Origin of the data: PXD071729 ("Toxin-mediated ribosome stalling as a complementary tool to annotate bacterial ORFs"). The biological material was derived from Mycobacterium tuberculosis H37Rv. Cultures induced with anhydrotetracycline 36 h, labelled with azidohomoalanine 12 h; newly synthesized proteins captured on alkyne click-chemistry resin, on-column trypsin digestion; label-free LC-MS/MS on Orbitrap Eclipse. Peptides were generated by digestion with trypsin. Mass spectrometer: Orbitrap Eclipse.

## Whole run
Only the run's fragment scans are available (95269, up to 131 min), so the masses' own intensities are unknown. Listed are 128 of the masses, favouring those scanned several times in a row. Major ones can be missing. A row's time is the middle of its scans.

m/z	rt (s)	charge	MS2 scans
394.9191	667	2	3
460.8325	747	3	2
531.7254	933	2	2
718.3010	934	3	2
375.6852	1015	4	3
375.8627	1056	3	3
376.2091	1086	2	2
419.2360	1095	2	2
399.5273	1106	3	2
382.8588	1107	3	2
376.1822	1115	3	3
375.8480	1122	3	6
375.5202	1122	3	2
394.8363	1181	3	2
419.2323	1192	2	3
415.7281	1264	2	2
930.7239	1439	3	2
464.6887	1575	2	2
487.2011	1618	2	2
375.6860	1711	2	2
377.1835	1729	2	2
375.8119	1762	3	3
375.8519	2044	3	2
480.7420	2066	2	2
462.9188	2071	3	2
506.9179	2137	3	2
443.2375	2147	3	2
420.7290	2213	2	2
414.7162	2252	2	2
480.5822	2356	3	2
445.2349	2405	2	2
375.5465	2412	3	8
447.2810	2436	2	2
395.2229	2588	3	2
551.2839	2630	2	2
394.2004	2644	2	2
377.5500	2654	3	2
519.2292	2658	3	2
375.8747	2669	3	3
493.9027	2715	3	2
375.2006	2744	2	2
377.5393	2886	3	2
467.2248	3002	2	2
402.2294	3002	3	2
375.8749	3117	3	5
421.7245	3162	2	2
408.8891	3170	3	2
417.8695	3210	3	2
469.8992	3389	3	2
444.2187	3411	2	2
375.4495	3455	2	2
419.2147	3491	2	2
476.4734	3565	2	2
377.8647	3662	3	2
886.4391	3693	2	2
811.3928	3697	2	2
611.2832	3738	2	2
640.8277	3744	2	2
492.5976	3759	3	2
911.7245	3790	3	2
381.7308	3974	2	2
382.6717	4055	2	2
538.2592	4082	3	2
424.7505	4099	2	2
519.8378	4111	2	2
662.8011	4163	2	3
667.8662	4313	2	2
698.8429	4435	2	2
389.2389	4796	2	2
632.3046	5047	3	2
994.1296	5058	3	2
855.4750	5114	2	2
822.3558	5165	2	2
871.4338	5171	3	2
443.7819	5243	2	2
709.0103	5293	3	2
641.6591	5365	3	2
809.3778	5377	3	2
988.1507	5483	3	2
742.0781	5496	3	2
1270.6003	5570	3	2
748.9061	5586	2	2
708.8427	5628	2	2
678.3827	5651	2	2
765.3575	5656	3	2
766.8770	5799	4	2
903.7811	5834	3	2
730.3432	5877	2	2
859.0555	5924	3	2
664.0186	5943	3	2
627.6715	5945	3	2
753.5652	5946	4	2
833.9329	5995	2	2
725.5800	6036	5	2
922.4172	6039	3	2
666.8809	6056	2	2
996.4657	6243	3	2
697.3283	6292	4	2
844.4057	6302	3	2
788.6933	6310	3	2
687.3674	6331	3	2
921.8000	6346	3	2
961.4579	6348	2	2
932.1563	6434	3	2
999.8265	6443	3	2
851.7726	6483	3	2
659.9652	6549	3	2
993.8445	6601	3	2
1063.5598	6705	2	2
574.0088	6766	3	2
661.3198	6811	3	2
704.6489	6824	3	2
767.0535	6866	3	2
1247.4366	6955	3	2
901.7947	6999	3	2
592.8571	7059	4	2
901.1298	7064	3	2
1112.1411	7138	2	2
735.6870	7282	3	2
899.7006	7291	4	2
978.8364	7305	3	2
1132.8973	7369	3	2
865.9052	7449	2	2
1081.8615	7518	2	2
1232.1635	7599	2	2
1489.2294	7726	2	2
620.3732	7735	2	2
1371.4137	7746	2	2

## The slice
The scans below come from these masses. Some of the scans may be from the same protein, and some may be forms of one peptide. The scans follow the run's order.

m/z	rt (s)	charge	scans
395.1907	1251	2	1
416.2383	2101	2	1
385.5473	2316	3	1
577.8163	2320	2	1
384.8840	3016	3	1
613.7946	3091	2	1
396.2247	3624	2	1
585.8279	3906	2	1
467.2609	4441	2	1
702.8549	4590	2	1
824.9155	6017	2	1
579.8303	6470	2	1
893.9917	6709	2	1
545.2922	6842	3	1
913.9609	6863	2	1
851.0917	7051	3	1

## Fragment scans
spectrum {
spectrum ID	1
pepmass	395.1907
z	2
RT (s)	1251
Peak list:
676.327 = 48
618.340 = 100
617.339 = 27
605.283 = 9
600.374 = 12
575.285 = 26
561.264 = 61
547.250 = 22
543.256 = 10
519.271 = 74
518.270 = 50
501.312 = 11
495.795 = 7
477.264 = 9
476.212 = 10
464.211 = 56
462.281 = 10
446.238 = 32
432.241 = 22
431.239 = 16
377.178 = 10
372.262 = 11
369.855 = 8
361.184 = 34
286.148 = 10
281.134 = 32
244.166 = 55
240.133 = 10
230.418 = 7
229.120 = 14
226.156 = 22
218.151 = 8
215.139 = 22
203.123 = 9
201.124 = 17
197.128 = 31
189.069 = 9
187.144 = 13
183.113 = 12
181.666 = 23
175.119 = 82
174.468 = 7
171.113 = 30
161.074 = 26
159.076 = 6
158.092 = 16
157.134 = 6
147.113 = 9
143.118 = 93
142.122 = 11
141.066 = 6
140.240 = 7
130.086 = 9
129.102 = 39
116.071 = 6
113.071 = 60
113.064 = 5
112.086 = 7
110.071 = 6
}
Putative peptide: LDPSSDR
Reliability: 45%
Source protein: Salicylate synthase (mbtI, P9WFX1), if the peptide is right
Peaks accounted for:
112.086: imm. R-NH3
158.092: y1-NH3
175.119: y1
201.124: a2
229.120: b2
281.134: y5++
377.178: y3
464.211: y4
543.256: y5-H2O
561.264: y5

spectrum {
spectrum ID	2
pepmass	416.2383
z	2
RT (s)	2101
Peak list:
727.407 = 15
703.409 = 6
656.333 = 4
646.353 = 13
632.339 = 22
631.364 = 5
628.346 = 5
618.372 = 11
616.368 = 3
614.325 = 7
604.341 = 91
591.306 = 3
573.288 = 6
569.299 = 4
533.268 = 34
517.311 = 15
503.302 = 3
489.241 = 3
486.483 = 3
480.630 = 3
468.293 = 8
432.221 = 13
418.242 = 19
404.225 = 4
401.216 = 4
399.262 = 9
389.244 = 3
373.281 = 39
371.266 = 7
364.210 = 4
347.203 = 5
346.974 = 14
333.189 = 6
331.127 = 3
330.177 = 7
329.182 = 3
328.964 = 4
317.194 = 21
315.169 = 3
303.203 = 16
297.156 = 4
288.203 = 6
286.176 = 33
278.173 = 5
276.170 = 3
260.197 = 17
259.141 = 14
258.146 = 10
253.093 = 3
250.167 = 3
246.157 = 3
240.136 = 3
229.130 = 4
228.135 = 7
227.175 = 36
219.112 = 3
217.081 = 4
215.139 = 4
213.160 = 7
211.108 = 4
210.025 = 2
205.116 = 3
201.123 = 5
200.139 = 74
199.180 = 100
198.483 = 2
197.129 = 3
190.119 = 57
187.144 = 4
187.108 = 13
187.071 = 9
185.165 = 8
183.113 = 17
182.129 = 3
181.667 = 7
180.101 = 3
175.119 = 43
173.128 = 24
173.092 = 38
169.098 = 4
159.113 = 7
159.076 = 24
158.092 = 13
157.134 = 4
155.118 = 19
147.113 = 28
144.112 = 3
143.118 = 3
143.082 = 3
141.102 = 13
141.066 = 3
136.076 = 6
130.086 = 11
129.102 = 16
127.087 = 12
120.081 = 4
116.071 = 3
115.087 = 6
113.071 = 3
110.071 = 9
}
Putative peptide: NISVAATR
Reliability: 90%
Source protein: Conserved protein (Rv0552, O06418)
Peaks accounted for:
158.092: y1-NH3
175.119: y1
200.139: a2
211.108: b2-NH3
228.135: b2
240.136: internal-SVA-H2O
258.146: internal-SVA
259.141: y2-NH3
276.170: y2
297.156: b3-H2O
315.169: b3
329.182: internal-SVAA
330.177: y3-NH3
347.203: y3
401.216: y4-NH3
418.242: y4
517.311: y5
604.341: y6
Apparently also in the isolation window: DALTDAAR (2+, m/z 416.71): b2 187.071, y2 246.157, y3 317.194, y4 432.221, y5 533.268, y6 646.353

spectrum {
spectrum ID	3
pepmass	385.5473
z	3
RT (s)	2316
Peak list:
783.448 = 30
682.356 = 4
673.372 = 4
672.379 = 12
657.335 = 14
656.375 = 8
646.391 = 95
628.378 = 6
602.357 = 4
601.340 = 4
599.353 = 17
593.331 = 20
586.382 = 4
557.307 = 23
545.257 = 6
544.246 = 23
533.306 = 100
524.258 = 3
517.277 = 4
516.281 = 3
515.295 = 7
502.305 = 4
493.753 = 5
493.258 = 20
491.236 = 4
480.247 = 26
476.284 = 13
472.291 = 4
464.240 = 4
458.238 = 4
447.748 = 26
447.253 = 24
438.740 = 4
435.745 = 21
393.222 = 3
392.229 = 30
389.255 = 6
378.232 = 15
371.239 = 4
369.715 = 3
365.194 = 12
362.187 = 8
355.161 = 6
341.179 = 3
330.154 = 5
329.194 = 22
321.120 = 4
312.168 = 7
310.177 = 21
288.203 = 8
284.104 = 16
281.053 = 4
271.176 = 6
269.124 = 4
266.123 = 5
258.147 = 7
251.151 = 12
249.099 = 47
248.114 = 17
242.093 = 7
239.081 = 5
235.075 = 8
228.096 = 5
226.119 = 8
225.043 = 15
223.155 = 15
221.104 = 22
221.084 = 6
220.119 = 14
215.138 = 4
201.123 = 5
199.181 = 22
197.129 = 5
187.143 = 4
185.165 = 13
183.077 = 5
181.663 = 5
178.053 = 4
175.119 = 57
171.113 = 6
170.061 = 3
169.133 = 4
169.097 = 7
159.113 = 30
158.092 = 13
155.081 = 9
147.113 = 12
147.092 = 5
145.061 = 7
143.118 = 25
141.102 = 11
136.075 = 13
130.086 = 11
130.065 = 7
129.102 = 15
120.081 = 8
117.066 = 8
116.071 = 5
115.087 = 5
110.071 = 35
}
Putative peptide: GSVQHLGSTIR
Reliability: 99%
Source protein: Salicylate synthase (mbtI, P9WFX1)
Peaks accounted for:
110.071: imm. H
117.066: a2
145.061: b2
158.092: y1-NH3
175.119: y1
226.119: b3-H2O
258.147: internal-LGS
271.176: y2-NH3
288.203: y2
355.161: b4-NH3
365.194: internal-VQH
371.239: y3-H2O
389.255: y3
392.229: y7++
447.253: y8-H2O++
447.748: y8-NH3++
476.284: y4
491.236: b5-H2O
515.295: y5-H2O
516.281: y5-NH3
533.306: y5
628.378: y6-H2O
646.391: y6
783.448: y7
Apparently also in the isolation window: LVVEPGR (2+, m/z 385.23): y3 329.194, y4 458.238, y5 557.307, y6 656.375

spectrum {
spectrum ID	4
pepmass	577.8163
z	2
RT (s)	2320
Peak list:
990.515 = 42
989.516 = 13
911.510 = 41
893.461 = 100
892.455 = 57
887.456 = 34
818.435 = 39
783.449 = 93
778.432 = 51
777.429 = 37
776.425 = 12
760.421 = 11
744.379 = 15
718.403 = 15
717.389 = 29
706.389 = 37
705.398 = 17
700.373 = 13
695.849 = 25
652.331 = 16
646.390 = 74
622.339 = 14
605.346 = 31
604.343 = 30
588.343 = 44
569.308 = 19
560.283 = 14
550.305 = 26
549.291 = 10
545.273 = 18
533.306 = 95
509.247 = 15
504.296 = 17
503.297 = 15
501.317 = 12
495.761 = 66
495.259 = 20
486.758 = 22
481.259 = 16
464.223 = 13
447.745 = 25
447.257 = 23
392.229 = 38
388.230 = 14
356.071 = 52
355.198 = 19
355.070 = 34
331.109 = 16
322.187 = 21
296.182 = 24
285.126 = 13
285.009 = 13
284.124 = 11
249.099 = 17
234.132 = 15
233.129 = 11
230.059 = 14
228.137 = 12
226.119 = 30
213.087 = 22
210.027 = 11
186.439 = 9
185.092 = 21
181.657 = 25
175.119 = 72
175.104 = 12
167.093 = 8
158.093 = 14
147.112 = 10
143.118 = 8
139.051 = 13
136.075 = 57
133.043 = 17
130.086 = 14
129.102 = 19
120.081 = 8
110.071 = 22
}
The same neutral mass as scan 3, in a different charge state and at about the same time. The peaks in common include that scan's y1, y5, y6, y7 and y7++.
Putative peptide: GSVQHLGSTIR
Reliability: 98%
Source protein: Salicylate synthase (mbtI, P9WFX1)
Peaks accounted for:
110.071: imm. H
158.093: y1-NH3
175.119: y1
226.119: b3-H2O
392.229: y7++
447.257: y8-H2O++
447.745: y8-NH3++
509.247: b5
533.306: y5
569.308: parent-NH3++
622.339: b6
646.390: y6
783.449: y7
911.510: y8

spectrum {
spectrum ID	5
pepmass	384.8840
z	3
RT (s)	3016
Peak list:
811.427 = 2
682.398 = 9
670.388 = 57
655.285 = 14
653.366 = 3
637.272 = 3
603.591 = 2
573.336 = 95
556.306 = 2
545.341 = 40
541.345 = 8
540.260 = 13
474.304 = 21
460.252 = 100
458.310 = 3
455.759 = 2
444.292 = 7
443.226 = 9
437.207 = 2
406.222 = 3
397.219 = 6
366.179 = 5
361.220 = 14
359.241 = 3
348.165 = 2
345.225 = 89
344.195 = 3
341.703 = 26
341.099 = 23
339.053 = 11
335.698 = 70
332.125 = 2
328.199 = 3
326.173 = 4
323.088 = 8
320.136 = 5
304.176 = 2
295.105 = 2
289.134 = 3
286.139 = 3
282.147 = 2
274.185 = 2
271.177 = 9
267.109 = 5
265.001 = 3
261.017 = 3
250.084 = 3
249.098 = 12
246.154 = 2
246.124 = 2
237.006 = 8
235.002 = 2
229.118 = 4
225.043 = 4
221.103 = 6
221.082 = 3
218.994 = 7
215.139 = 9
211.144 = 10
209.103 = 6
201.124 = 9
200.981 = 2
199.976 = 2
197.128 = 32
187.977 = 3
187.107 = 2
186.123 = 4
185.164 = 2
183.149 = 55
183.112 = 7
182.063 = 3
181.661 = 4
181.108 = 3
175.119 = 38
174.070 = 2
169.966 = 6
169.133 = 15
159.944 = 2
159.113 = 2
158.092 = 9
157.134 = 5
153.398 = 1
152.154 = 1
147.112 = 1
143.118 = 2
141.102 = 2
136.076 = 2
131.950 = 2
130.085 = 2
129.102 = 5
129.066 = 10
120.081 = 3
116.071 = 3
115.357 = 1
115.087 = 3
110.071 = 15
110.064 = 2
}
Putative peptide: EIVEHAISVR
Reliability: 99%
Source protein: Salicylate synthase (mbtI, P9WFX1)
Peaks accounted for:
110.071: imm. H
158.092: y1-NH3
175.119: y1
215.139: a2
274.185: y2
304.176: y8+++
341.703: y6++
344.195: y3-NH3
361.220: y3
397.219: y7-H2O++
406.222: y7++
455.759: y8++
474.304: y4
545.341: y5
682.398: y6

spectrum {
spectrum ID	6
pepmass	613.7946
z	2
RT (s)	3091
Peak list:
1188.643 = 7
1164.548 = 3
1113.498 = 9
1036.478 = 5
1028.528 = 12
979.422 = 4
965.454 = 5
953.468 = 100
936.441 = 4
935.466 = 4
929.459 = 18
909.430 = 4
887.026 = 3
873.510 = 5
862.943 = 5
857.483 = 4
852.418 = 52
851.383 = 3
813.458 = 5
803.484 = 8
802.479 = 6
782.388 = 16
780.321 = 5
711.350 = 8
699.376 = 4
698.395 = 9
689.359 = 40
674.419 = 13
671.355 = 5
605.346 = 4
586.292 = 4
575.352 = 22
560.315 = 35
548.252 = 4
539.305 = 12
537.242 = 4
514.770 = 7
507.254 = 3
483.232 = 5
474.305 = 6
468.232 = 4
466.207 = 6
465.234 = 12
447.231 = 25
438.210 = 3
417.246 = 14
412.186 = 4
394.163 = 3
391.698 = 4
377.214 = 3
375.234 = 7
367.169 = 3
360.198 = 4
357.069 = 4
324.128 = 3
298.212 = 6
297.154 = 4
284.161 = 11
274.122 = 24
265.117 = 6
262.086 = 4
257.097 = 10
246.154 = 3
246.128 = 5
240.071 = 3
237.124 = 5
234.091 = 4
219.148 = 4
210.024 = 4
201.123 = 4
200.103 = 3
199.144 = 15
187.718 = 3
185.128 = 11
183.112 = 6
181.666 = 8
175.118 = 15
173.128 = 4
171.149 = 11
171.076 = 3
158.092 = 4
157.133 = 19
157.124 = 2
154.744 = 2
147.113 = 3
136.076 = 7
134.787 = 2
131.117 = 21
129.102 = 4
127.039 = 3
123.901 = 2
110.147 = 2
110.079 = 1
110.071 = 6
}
Putative peptide: LC[Carbamidomethyl]TYEISNAR
Reliability: 99%
Source protein: Conserved protein (Rv0552, O06418)
Peaks accounted for:
136.076: imm. Y
158.092: y1-NH3
173.128: internal-IS-CO
175.118: y1
183.112: internal-IS-H2O
201.123: internal-IS
234.091: internal-C[Carbamidomethyl]T-CO
237.124: internal-TY-CO
246.128: a2
246.154: y2
262.086: internal-C[Carbamidomethyl]T
265.117: internal-TY
274.122: b2
360.198: y3
394.163: internal-TYE
447.231: y4
468.232: y8-H2O++
548.252: y9-H2O++
560.315: y5
671.355: y6-H2O
689.359: y6
852.418: y7
935.466: y8-H2O
936.441: y8-NH3
953.468: y8
1113.498: y9
Apparently also in the isolation window: LAAGEHAGQEAQVTVTVR (3+, m/z 612.99): b2 185.128, y3 375.234, y4 474.305, y5 575.352, y6 674.419, y7 802.479, y8 873.510

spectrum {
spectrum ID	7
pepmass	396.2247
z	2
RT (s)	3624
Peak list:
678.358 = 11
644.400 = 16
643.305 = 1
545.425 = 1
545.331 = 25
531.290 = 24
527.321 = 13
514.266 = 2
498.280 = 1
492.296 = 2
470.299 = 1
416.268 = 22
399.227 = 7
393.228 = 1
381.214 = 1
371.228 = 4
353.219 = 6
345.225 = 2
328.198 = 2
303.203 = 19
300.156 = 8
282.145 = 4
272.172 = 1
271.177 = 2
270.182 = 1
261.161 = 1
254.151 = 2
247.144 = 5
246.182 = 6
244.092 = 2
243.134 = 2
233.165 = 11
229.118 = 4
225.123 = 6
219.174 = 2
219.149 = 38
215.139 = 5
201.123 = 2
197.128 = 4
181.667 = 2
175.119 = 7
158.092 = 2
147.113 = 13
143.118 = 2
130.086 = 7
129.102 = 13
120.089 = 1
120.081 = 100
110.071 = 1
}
Putative peptide: LFDAGIR
Reliability: 85%
Source protein: Salicylate synthase (mbtI, P9WFX1)
Peaks accounted for:
120.081: imm. F
158.092: y1-NH3
175.119: y1
233.165: a2
244.092: internal-DAG
261.161: b2
271.177: y2-NH3
328.198: y3-NH3
345.225: y3
514.266: y5-NH3
531.290: y5
678.358: y6

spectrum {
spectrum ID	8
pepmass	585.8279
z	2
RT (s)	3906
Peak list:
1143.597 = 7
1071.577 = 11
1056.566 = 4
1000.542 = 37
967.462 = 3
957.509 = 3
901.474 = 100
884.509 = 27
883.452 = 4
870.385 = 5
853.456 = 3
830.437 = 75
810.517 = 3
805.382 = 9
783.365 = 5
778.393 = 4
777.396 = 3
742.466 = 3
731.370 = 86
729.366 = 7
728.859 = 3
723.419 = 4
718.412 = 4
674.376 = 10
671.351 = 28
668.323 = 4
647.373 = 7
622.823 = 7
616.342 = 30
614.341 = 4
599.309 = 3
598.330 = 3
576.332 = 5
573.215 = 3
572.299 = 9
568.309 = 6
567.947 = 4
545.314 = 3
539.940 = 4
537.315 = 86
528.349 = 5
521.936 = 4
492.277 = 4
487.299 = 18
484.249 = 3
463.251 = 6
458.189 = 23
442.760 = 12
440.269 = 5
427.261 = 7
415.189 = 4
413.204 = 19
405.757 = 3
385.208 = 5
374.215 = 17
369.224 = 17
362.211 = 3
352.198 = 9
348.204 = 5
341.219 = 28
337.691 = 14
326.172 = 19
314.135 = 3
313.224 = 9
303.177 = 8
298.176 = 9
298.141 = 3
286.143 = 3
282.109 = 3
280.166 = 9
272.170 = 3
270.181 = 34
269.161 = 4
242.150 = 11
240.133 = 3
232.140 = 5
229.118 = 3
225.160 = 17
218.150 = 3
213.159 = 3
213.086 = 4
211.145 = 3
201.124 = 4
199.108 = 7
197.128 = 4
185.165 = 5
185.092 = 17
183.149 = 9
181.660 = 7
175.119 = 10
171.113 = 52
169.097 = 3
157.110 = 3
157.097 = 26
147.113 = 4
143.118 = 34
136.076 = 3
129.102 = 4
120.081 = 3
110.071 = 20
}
Putative peptide: VAVAVDEIAAGR
Reliability: 99%
Source protein: Salicylate synthase (mbtI, P9WFX1)
Peaks accounted for:
143.118: a2
157.110: y1-H2O
171.113: b2
175.119: y1
232.140: y2
242.150: internal-AVA
270.181: b3
303.177: y3
313.224: a4
341.219: b4
374.215: y4
385.208: internal-VAVD
487.299: y5
598.330: y6-H2O
599.309: y6-NH3
616.342: y6
731.370: y7
830.437: y8
901.474: y9
1000.542: y10
1071.577: y11
Apparently also in the isolation window: SPLDPTSGDPLHPAPPR (3+, m/z 585.30): b2 185.092, y2 272.170, b3 298.176, y3 369.224, b4 413.204, y5 537.315, y6 674.376, b9 870.385, y8 884.509, y10 1056.566, y11 1143.597

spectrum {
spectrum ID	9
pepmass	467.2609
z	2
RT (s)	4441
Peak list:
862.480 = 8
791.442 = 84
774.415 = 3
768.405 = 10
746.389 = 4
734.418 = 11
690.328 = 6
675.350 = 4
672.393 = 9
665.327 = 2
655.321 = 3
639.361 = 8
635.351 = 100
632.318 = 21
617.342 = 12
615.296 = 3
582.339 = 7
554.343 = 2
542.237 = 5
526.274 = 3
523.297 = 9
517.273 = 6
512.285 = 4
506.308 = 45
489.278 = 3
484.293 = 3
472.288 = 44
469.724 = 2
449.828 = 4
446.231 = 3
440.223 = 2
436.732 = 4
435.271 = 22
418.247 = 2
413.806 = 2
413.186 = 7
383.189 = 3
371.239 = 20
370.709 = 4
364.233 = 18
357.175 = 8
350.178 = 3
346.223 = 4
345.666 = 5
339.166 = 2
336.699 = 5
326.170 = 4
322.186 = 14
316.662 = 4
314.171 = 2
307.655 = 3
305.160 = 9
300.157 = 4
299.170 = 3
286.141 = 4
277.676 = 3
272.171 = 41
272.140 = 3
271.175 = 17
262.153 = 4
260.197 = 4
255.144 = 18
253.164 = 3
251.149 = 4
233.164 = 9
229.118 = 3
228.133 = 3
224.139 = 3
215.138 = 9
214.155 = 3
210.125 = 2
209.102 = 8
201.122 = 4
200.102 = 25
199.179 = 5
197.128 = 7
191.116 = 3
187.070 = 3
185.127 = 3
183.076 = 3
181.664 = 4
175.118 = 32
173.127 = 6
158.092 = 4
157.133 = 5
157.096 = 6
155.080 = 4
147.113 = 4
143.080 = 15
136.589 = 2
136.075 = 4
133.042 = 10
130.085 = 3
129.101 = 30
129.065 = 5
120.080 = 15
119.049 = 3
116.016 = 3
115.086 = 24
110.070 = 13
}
Putative peptide: AAGVEAIFR
Reliability: 99%
Source protein: Salicylate synthase (mbtI, P9WFX1)
Peaks accounted for:
115.086: a2
120.080: imm. F
129.065: internal-AG
129.101: internal-GV-CO
143.080: b2
157.096: internal-GV
157.133: internal-AI-CO
158.092: y1-NH3
175.118: y1
185.127: internal-AI
200.102: b3
201.122: internal-VE-CO
228.133: internal-AGV
229.118: internal-VE
271.175: a4
286.141: internal-GVE
299.170: b4
300.157: internal-VEA
305.160: y2-NH3
314.171: internal-EAI
322.186: y2
357.175: internal-AGVE
418.247: y3-NH3
435.271: y3
489.278: y4-NH3
506.308: y4
617.342: y5-H2O
635.351: y5
734.418: y6
774.415: y7-NH3
791.442: y7
862.480: y8
Apparently also in the isolation window: LLHAFGEC[Carbamidomethyl]TVPR (3+, m/z 467.24): y2 272.171, b3 364.233, y3 371.239, y4 472.288, b5 582.339, y5 632.318, b6 639.361, b7 768.405

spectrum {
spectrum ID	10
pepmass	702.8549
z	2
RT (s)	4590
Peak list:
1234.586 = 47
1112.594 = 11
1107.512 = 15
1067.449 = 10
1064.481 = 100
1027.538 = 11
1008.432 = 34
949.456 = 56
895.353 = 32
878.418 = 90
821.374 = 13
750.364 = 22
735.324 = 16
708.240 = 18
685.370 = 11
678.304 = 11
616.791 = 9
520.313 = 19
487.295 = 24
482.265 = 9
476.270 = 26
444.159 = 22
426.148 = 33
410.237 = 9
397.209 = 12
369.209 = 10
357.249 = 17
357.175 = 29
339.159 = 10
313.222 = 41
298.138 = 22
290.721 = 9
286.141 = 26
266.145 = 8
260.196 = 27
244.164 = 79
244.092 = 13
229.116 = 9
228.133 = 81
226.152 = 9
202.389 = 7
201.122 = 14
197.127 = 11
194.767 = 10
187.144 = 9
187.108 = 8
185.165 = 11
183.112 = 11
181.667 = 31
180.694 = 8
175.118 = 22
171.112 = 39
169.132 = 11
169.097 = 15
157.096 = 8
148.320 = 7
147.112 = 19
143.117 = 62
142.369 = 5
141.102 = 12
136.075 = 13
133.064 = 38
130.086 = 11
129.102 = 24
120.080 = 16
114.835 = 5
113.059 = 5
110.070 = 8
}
Putative peptide: VAGLDAGADDYLPK
Reliability: 99%
Source protein: Response regulator MprA (mprA, P9WGM9)
Peaks accounted for:
129.102: y1-H2O
130.086: y1-NH3
136.075: imm. Y
143.117: a2
147.112: y1
171.112: b2
201.122: internal-LD-CO
226.152: y2-H2O
228.133: b3
229.116: internal-LD
244.092: internal-DAG
244.164: y2
357.175: internal-AGLD
357.249: y3
520.313: y4
750.364: y6
878.418: y8
949.456: y9
1064.481: y10
1234.586: y12

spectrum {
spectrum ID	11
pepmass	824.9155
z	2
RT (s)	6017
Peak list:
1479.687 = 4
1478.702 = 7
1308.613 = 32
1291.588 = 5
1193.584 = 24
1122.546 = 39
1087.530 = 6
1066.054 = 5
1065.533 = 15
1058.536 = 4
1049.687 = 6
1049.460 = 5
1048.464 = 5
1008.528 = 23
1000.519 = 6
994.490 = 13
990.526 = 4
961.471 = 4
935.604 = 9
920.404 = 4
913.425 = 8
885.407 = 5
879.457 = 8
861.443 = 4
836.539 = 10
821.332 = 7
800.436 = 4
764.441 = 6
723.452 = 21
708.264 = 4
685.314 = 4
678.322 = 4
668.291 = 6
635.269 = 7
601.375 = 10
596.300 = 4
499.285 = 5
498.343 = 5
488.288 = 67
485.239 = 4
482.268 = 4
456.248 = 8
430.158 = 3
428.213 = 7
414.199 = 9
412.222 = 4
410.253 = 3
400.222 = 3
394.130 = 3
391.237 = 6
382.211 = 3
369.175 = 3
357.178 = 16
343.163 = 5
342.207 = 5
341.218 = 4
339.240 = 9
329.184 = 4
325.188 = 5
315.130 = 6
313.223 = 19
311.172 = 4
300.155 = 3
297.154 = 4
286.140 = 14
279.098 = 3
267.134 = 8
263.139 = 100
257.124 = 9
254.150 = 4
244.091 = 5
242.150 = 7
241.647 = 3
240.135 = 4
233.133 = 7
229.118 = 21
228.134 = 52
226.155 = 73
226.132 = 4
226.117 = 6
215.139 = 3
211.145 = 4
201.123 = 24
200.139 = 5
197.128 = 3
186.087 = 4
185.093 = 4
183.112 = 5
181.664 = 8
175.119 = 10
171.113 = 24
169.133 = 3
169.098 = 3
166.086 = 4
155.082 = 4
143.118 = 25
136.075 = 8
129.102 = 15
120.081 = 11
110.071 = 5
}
Relative to scan 10, the neutral mass is about 244.12 Da heavier. The peaks in common include that scan's b2 and b3. Moved by the same mass: scan 10's y1 to 391.237 (y3 here), y2 to 488.288 (y4 here), y3 to 601.375 (y5 here), y4 to 764.441 (y6 here), y6 to 994.490 (y8 here).
Putative peptide: VAGLDAGADDYLPKPF
Reliability: 99%
Source protein: Response regulator MprA (mprA, P9WGM9)
Peaks accounted for:
120.081: imm. F
136.075: imm. Y
143.118: a2
166.086: y1
171.113: b2
200.139: a3
201.123: internal-LD-CO
211.145: internal-LP
226.155: internal-PK
228.134: b3
229.118: internal-LD
242.150: internal-AGL
244.091: internal-DAG
263.139: y2
279.098: internal-DY
286.140: internal-GLD
300.155: internal-LDA
313.223: a4
315.130: internal-DAGA
339.240: internal-LPK
341.218: b4
357.178: internal-AGLD
391.237: y3
456.248: b5
488.288: y4
601.375: y5
764.441: y6
861.443: y7-H2O
879.457: y7
885.407: b10
994.490: y8
1048.464: b11
1049.460: b11 isotope
1065.533: y9
1122.546: y10
1193.584: y11
1291.588: y12-NH3
1308.613: y12
1478.702: y14

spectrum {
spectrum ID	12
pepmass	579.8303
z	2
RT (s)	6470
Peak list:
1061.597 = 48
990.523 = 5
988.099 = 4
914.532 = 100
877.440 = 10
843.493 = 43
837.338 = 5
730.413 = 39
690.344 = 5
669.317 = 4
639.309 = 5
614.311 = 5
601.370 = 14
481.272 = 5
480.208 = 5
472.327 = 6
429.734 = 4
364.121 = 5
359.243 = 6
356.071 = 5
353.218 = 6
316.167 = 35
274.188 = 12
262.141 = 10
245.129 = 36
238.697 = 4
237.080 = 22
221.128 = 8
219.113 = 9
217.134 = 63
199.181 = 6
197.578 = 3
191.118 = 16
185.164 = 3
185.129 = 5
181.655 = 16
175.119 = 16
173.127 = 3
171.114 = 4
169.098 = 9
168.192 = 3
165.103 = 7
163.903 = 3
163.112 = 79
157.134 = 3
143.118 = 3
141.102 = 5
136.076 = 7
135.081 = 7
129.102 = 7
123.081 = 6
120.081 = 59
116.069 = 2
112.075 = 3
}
Putative peptide: PFALEELLAR
Reliability: 99%
Source protein: Response regulator MprA (mprA, P9WGM9)
Peaks accounted for:
120.081: imm. F
157.134: internal-AL-CO
175.119: y1
185.129: internal-AL
191.118: internal-FA-CO
217.134: a2
219.113: internal-FA
245.129: b2
316.167: b3
359.243: y3
472.327: y4
601.370: y5
669.317: b6-H2O
730.413: y6
843.493: y7
914.532: y8
1061.597: y9

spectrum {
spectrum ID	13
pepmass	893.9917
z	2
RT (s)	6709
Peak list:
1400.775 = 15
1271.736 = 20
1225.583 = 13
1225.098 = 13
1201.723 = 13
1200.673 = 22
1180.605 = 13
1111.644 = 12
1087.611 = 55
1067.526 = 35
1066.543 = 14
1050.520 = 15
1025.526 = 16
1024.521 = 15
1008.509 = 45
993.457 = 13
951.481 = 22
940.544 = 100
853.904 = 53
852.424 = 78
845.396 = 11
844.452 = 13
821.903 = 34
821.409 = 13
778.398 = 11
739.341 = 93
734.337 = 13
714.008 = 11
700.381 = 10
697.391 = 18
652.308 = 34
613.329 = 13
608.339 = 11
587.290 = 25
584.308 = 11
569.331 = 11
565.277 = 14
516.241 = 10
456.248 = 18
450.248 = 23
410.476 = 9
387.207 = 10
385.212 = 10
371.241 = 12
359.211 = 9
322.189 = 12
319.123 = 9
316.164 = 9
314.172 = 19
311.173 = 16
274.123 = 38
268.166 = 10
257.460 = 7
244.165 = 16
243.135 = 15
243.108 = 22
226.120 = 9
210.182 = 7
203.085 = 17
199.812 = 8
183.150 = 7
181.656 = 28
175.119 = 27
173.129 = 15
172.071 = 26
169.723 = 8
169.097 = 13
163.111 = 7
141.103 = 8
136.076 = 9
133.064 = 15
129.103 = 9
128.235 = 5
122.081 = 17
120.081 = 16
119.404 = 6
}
Putative peptide: MAALEALFPAVTASGIPK
Reliability: 90%
Source protein: Salicylate synthase (mbtI, P9WFX1)
Peaks accounted for:
120.081: imm. F
129.103: y1-H2O
203.085: b2
244.165: y2
268.166: internal-PAV
274.123: b3
314.172: internal-ALE
316.164: internal-FPA
359.211: a4
387.207: b4
516.241: b5
587.290: b6
700.381: b7
940.544: y10
1087.611: y11
1271.736: y13
1400.775: y14

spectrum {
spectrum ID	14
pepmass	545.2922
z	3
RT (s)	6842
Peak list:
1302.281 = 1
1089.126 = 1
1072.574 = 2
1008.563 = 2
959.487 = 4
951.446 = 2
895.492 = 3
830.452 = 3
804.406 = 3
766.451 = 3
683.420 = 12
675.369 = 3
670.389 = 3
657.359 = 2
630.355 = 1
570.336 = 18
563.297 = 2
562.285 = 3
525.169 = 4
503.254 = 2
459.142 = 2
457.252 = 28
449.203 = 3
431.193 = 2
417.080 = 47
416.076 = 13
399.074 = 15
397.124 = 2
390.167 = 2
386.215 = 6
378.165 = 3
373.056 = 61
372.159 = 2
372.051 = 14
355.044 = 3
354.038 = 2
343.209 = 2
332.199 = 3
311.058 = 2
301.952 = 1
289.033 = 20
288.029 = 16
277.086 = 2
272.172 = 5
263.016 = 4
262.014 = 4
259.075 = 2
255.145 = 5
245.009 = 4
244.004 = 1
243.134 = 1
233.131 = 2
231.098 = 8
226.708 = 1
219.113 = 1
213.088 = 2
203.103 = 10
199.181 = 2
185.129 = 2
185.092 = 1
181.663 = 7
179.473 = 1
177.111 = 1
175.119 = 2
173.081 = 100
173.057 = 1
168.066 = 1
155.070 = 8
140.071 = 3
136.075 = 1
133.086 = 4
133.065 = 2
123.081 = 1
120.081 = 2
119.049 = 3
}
Putative peptide: TEFALLEM[Oxidation]LIANPR
Reliability: 99%
Source protein: Response regulator MprA (mprA, P9WGM9)
Peaks accounted for:
120.081: imm. F
175.119: y1
203.103: a2
213.088: b2-H2O
231.098: b2
255.145: y2-NH3
272.172: y2
332.199: internal-FAL
372.159: internal-LEM[Oxidation]-H2O
378.165: b3
386.215: y3
390.167: internal-LEM[Oxidation]
431.193: b4-H2O
449.203: b4
457.252: y4
503.254: internal-LLEM[Oxidation]
562.285: b5
570.336: y5
657.359: b6-H2O
675.369: b6
683.420: y6
766.451: y7-CH4SO
804.406: b7
830.452: y7
895.492: y8-CH4SO
951.446: b8
959.487: y8
1072.574: y9

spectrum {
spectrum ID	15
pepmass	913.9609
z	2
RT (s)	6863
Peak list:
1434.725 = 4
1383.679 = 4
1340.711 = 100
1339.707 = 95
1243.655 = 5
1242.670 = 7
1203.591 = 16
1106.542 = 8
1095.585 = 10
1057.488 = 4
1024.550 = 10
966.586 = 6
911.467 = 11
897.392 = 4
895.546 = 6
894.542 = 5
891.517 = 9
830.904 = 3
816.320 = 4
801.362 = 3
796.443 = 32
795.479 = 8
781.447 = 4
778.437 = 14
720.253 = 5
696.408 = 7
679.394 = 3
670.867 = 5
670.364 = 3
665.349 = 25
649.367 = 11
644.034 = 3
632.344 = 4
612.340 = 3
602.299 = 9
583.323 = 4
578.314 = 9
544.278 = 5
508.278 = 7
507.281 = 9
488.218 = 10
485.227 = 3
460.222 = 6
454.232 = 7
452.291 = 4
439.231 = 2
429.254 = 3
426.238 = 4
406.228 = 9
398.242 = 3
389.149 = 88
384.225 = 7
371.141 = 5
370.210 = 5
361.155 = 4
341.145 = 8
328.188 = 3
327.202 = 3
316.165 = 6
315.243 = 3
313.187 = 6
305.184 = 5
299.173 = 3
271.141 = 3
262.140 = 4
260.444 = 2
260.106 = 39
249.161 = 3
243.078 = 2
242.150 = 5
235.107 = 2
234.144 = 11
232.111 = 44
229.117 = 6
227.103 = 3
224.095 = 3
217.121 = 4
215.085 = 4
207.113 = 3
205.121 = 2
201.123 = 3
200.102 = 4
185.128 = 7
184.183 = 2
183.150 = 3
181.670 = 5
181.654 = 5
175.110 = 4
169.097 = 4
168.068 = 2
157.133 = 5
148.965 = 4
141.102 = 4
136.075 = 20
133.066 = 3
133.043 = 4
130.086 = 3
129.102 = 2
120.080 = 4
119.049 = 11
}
Putative peptide: C[Carbamidomethyl]VEVPFAIDFPLTYR
Reliability: 99%
Source protein: Salicylate synthase (mbtI, P9WFX1)
Peaks accounted for:
120.080: imm. F
133.043: a1
136.075: imm. Y
201.123: internal-VE-CO
229.117: internal-VE
232.111: a2
260.106: b2
316.165: internal-PFA
328.188: internal-VEV
361.155: a3
371.141: b3-H2O
389.149: b3
439.231: y3
460.222: a4
488.218: b4
544.278: internal-PFAID
632.344: y5-NH3
649.367: y5
796.443: y6
911.467: y7
1024.550: y8
1095.585: y9
1339.707: y11
1340.711: y11 isotope
Apparently also in the isolation window: LALQAAGAVVAYLDDDNM[Oxidation]LLSATTASK (3+, m/z 913.47): b2 185.128, y2 234.144, y3 305.184, y4 406.228, y5 507.281, y6 578.314, y7 665.349, b8 696.408, y8 778.437, b9 795.479, y9 891.517, b10 894.542

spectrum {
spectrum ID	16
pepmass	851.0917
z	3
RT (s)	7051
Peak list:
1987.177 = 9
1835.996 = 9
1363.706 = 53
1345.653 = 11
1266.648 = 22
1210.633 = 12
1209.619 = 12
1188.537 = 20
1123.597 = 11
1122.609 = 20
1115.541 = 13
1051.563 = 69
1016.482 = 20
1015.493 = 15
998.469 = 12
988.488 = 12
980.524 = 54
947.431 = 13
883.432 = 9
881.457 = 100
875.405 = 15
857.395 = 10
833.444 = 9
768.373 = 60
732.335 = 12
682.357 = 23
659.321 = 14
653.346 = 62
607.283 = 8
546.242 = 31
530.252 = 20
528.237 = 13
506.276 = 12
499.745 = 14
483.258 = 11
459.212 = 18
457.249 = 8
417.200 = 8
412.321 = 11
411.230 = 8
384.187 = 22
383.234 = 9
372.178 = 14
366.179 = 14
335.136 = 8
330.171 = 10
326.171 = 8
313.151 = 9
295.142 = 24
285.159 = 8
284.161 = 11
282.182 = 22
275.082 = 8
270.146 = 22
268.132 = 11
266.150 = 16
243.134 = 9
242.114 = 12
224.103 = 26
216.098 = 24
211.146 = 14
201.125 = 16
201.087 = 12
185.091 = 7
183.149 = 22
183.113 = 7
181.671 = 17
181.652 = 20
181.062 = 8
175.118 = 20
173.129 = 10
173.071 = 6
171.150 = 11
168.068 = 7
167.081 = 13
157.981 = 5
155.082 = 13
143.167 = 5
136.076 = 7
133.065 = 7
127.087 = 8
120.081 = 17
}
Putative peptide: SSLEEITDIAEPGSAAVIDFMTVR
Reliability: 98%
Source protein: Salicylate synthase (mbtI, P9WFX1)
Peaks accounted for:
120.081: imm. F
127.087: internal-PG-CO
155.082: internal-PG
173.129: internal-SL-CO
175.118: y1
183.113: internal-SL-H2O
201.087: internal-AE
201.125: internal-SL
216.098: internal-GSA
224.103: internal-PGS-H2O
242.114: internal-PGS
243.134: internal-LE
270.146: b3-H2O
313.151: internal-PGSA
372.178: internal-LEE
384.187: internal-PGSAA
417.200: b4
459.212: internal-SLEE
483.258: internal-PGSAAV
506.276: y4
546.242: b5
653.346: y5
659.321: b6
682.357: y13++
768.373: y6
857.395: b8-H2O
875.405: b8
881.457: y7
980.524: y8
988.488: b9
1051.563: y9
1122.609: y10
1266.648: y12
1363.706: y13

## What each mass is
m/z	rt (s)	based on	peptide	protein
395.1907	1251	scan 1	LDPSSDR (only a guess)	mbtI, if the peptide is right
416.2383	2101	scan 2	NISVAATR	Conserved protein (O06418)
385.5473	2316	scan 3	GSVQHLGSTIR	mbtI
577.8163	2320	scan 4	GSVQHLGSTIR	mbtI
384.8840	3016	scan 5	EIVEHAISVR	mbtI
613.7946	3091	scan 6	LC[Carbamidomethyl]TYEISNAR	Conserved protein (O06418)
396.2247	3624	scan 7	LFDAGIR	mbtI
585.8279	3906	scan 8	VAVAVDEIAAGR	mbtI
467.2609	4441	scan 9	AAGVEAIFR	mbtI
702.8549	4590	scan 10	VAGLDAGADDYLPK	mprA
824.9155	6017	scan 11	VAGLDAGADDYLPKPF	mprA
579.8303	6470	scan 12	PFALEELLAR	mprA
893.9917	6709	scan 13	MAALEALFPAVTASGIPK	mbtI
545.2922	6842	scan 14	TEFALLEM[Oxidation]LIANPR	mprA
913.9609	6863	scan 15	C[Carbamidomethyl]VEVPFAIDFPLTYR	mbtI
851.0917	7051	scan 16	SSLEEITDIAEPGSAAVIDFMTVR	mbtI

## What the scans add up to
- Scans 2 and 6: 2 peptides of Conserved protein (Rv0552, O06418). These scans cover residues 249-258 and 446-453 of its 534 residues.
- Scans 3, 4, 5, 7, 8, 9, 13, 15 and 16: 8 peptides of Salicylate synthase (mbtI, P9WFX1). These scans cover residues 150-156, 191-202, 211-225, 294-327, 330-340 and 350-376 of its 450 residues. Scan 1 may belong here too.
- Scans 10, 11, 12 and 14: 4 peptides of Response regulator MprA (mprA, P9WGM9). These scans cover residues 90-113 and 158-171 of its 230 residues.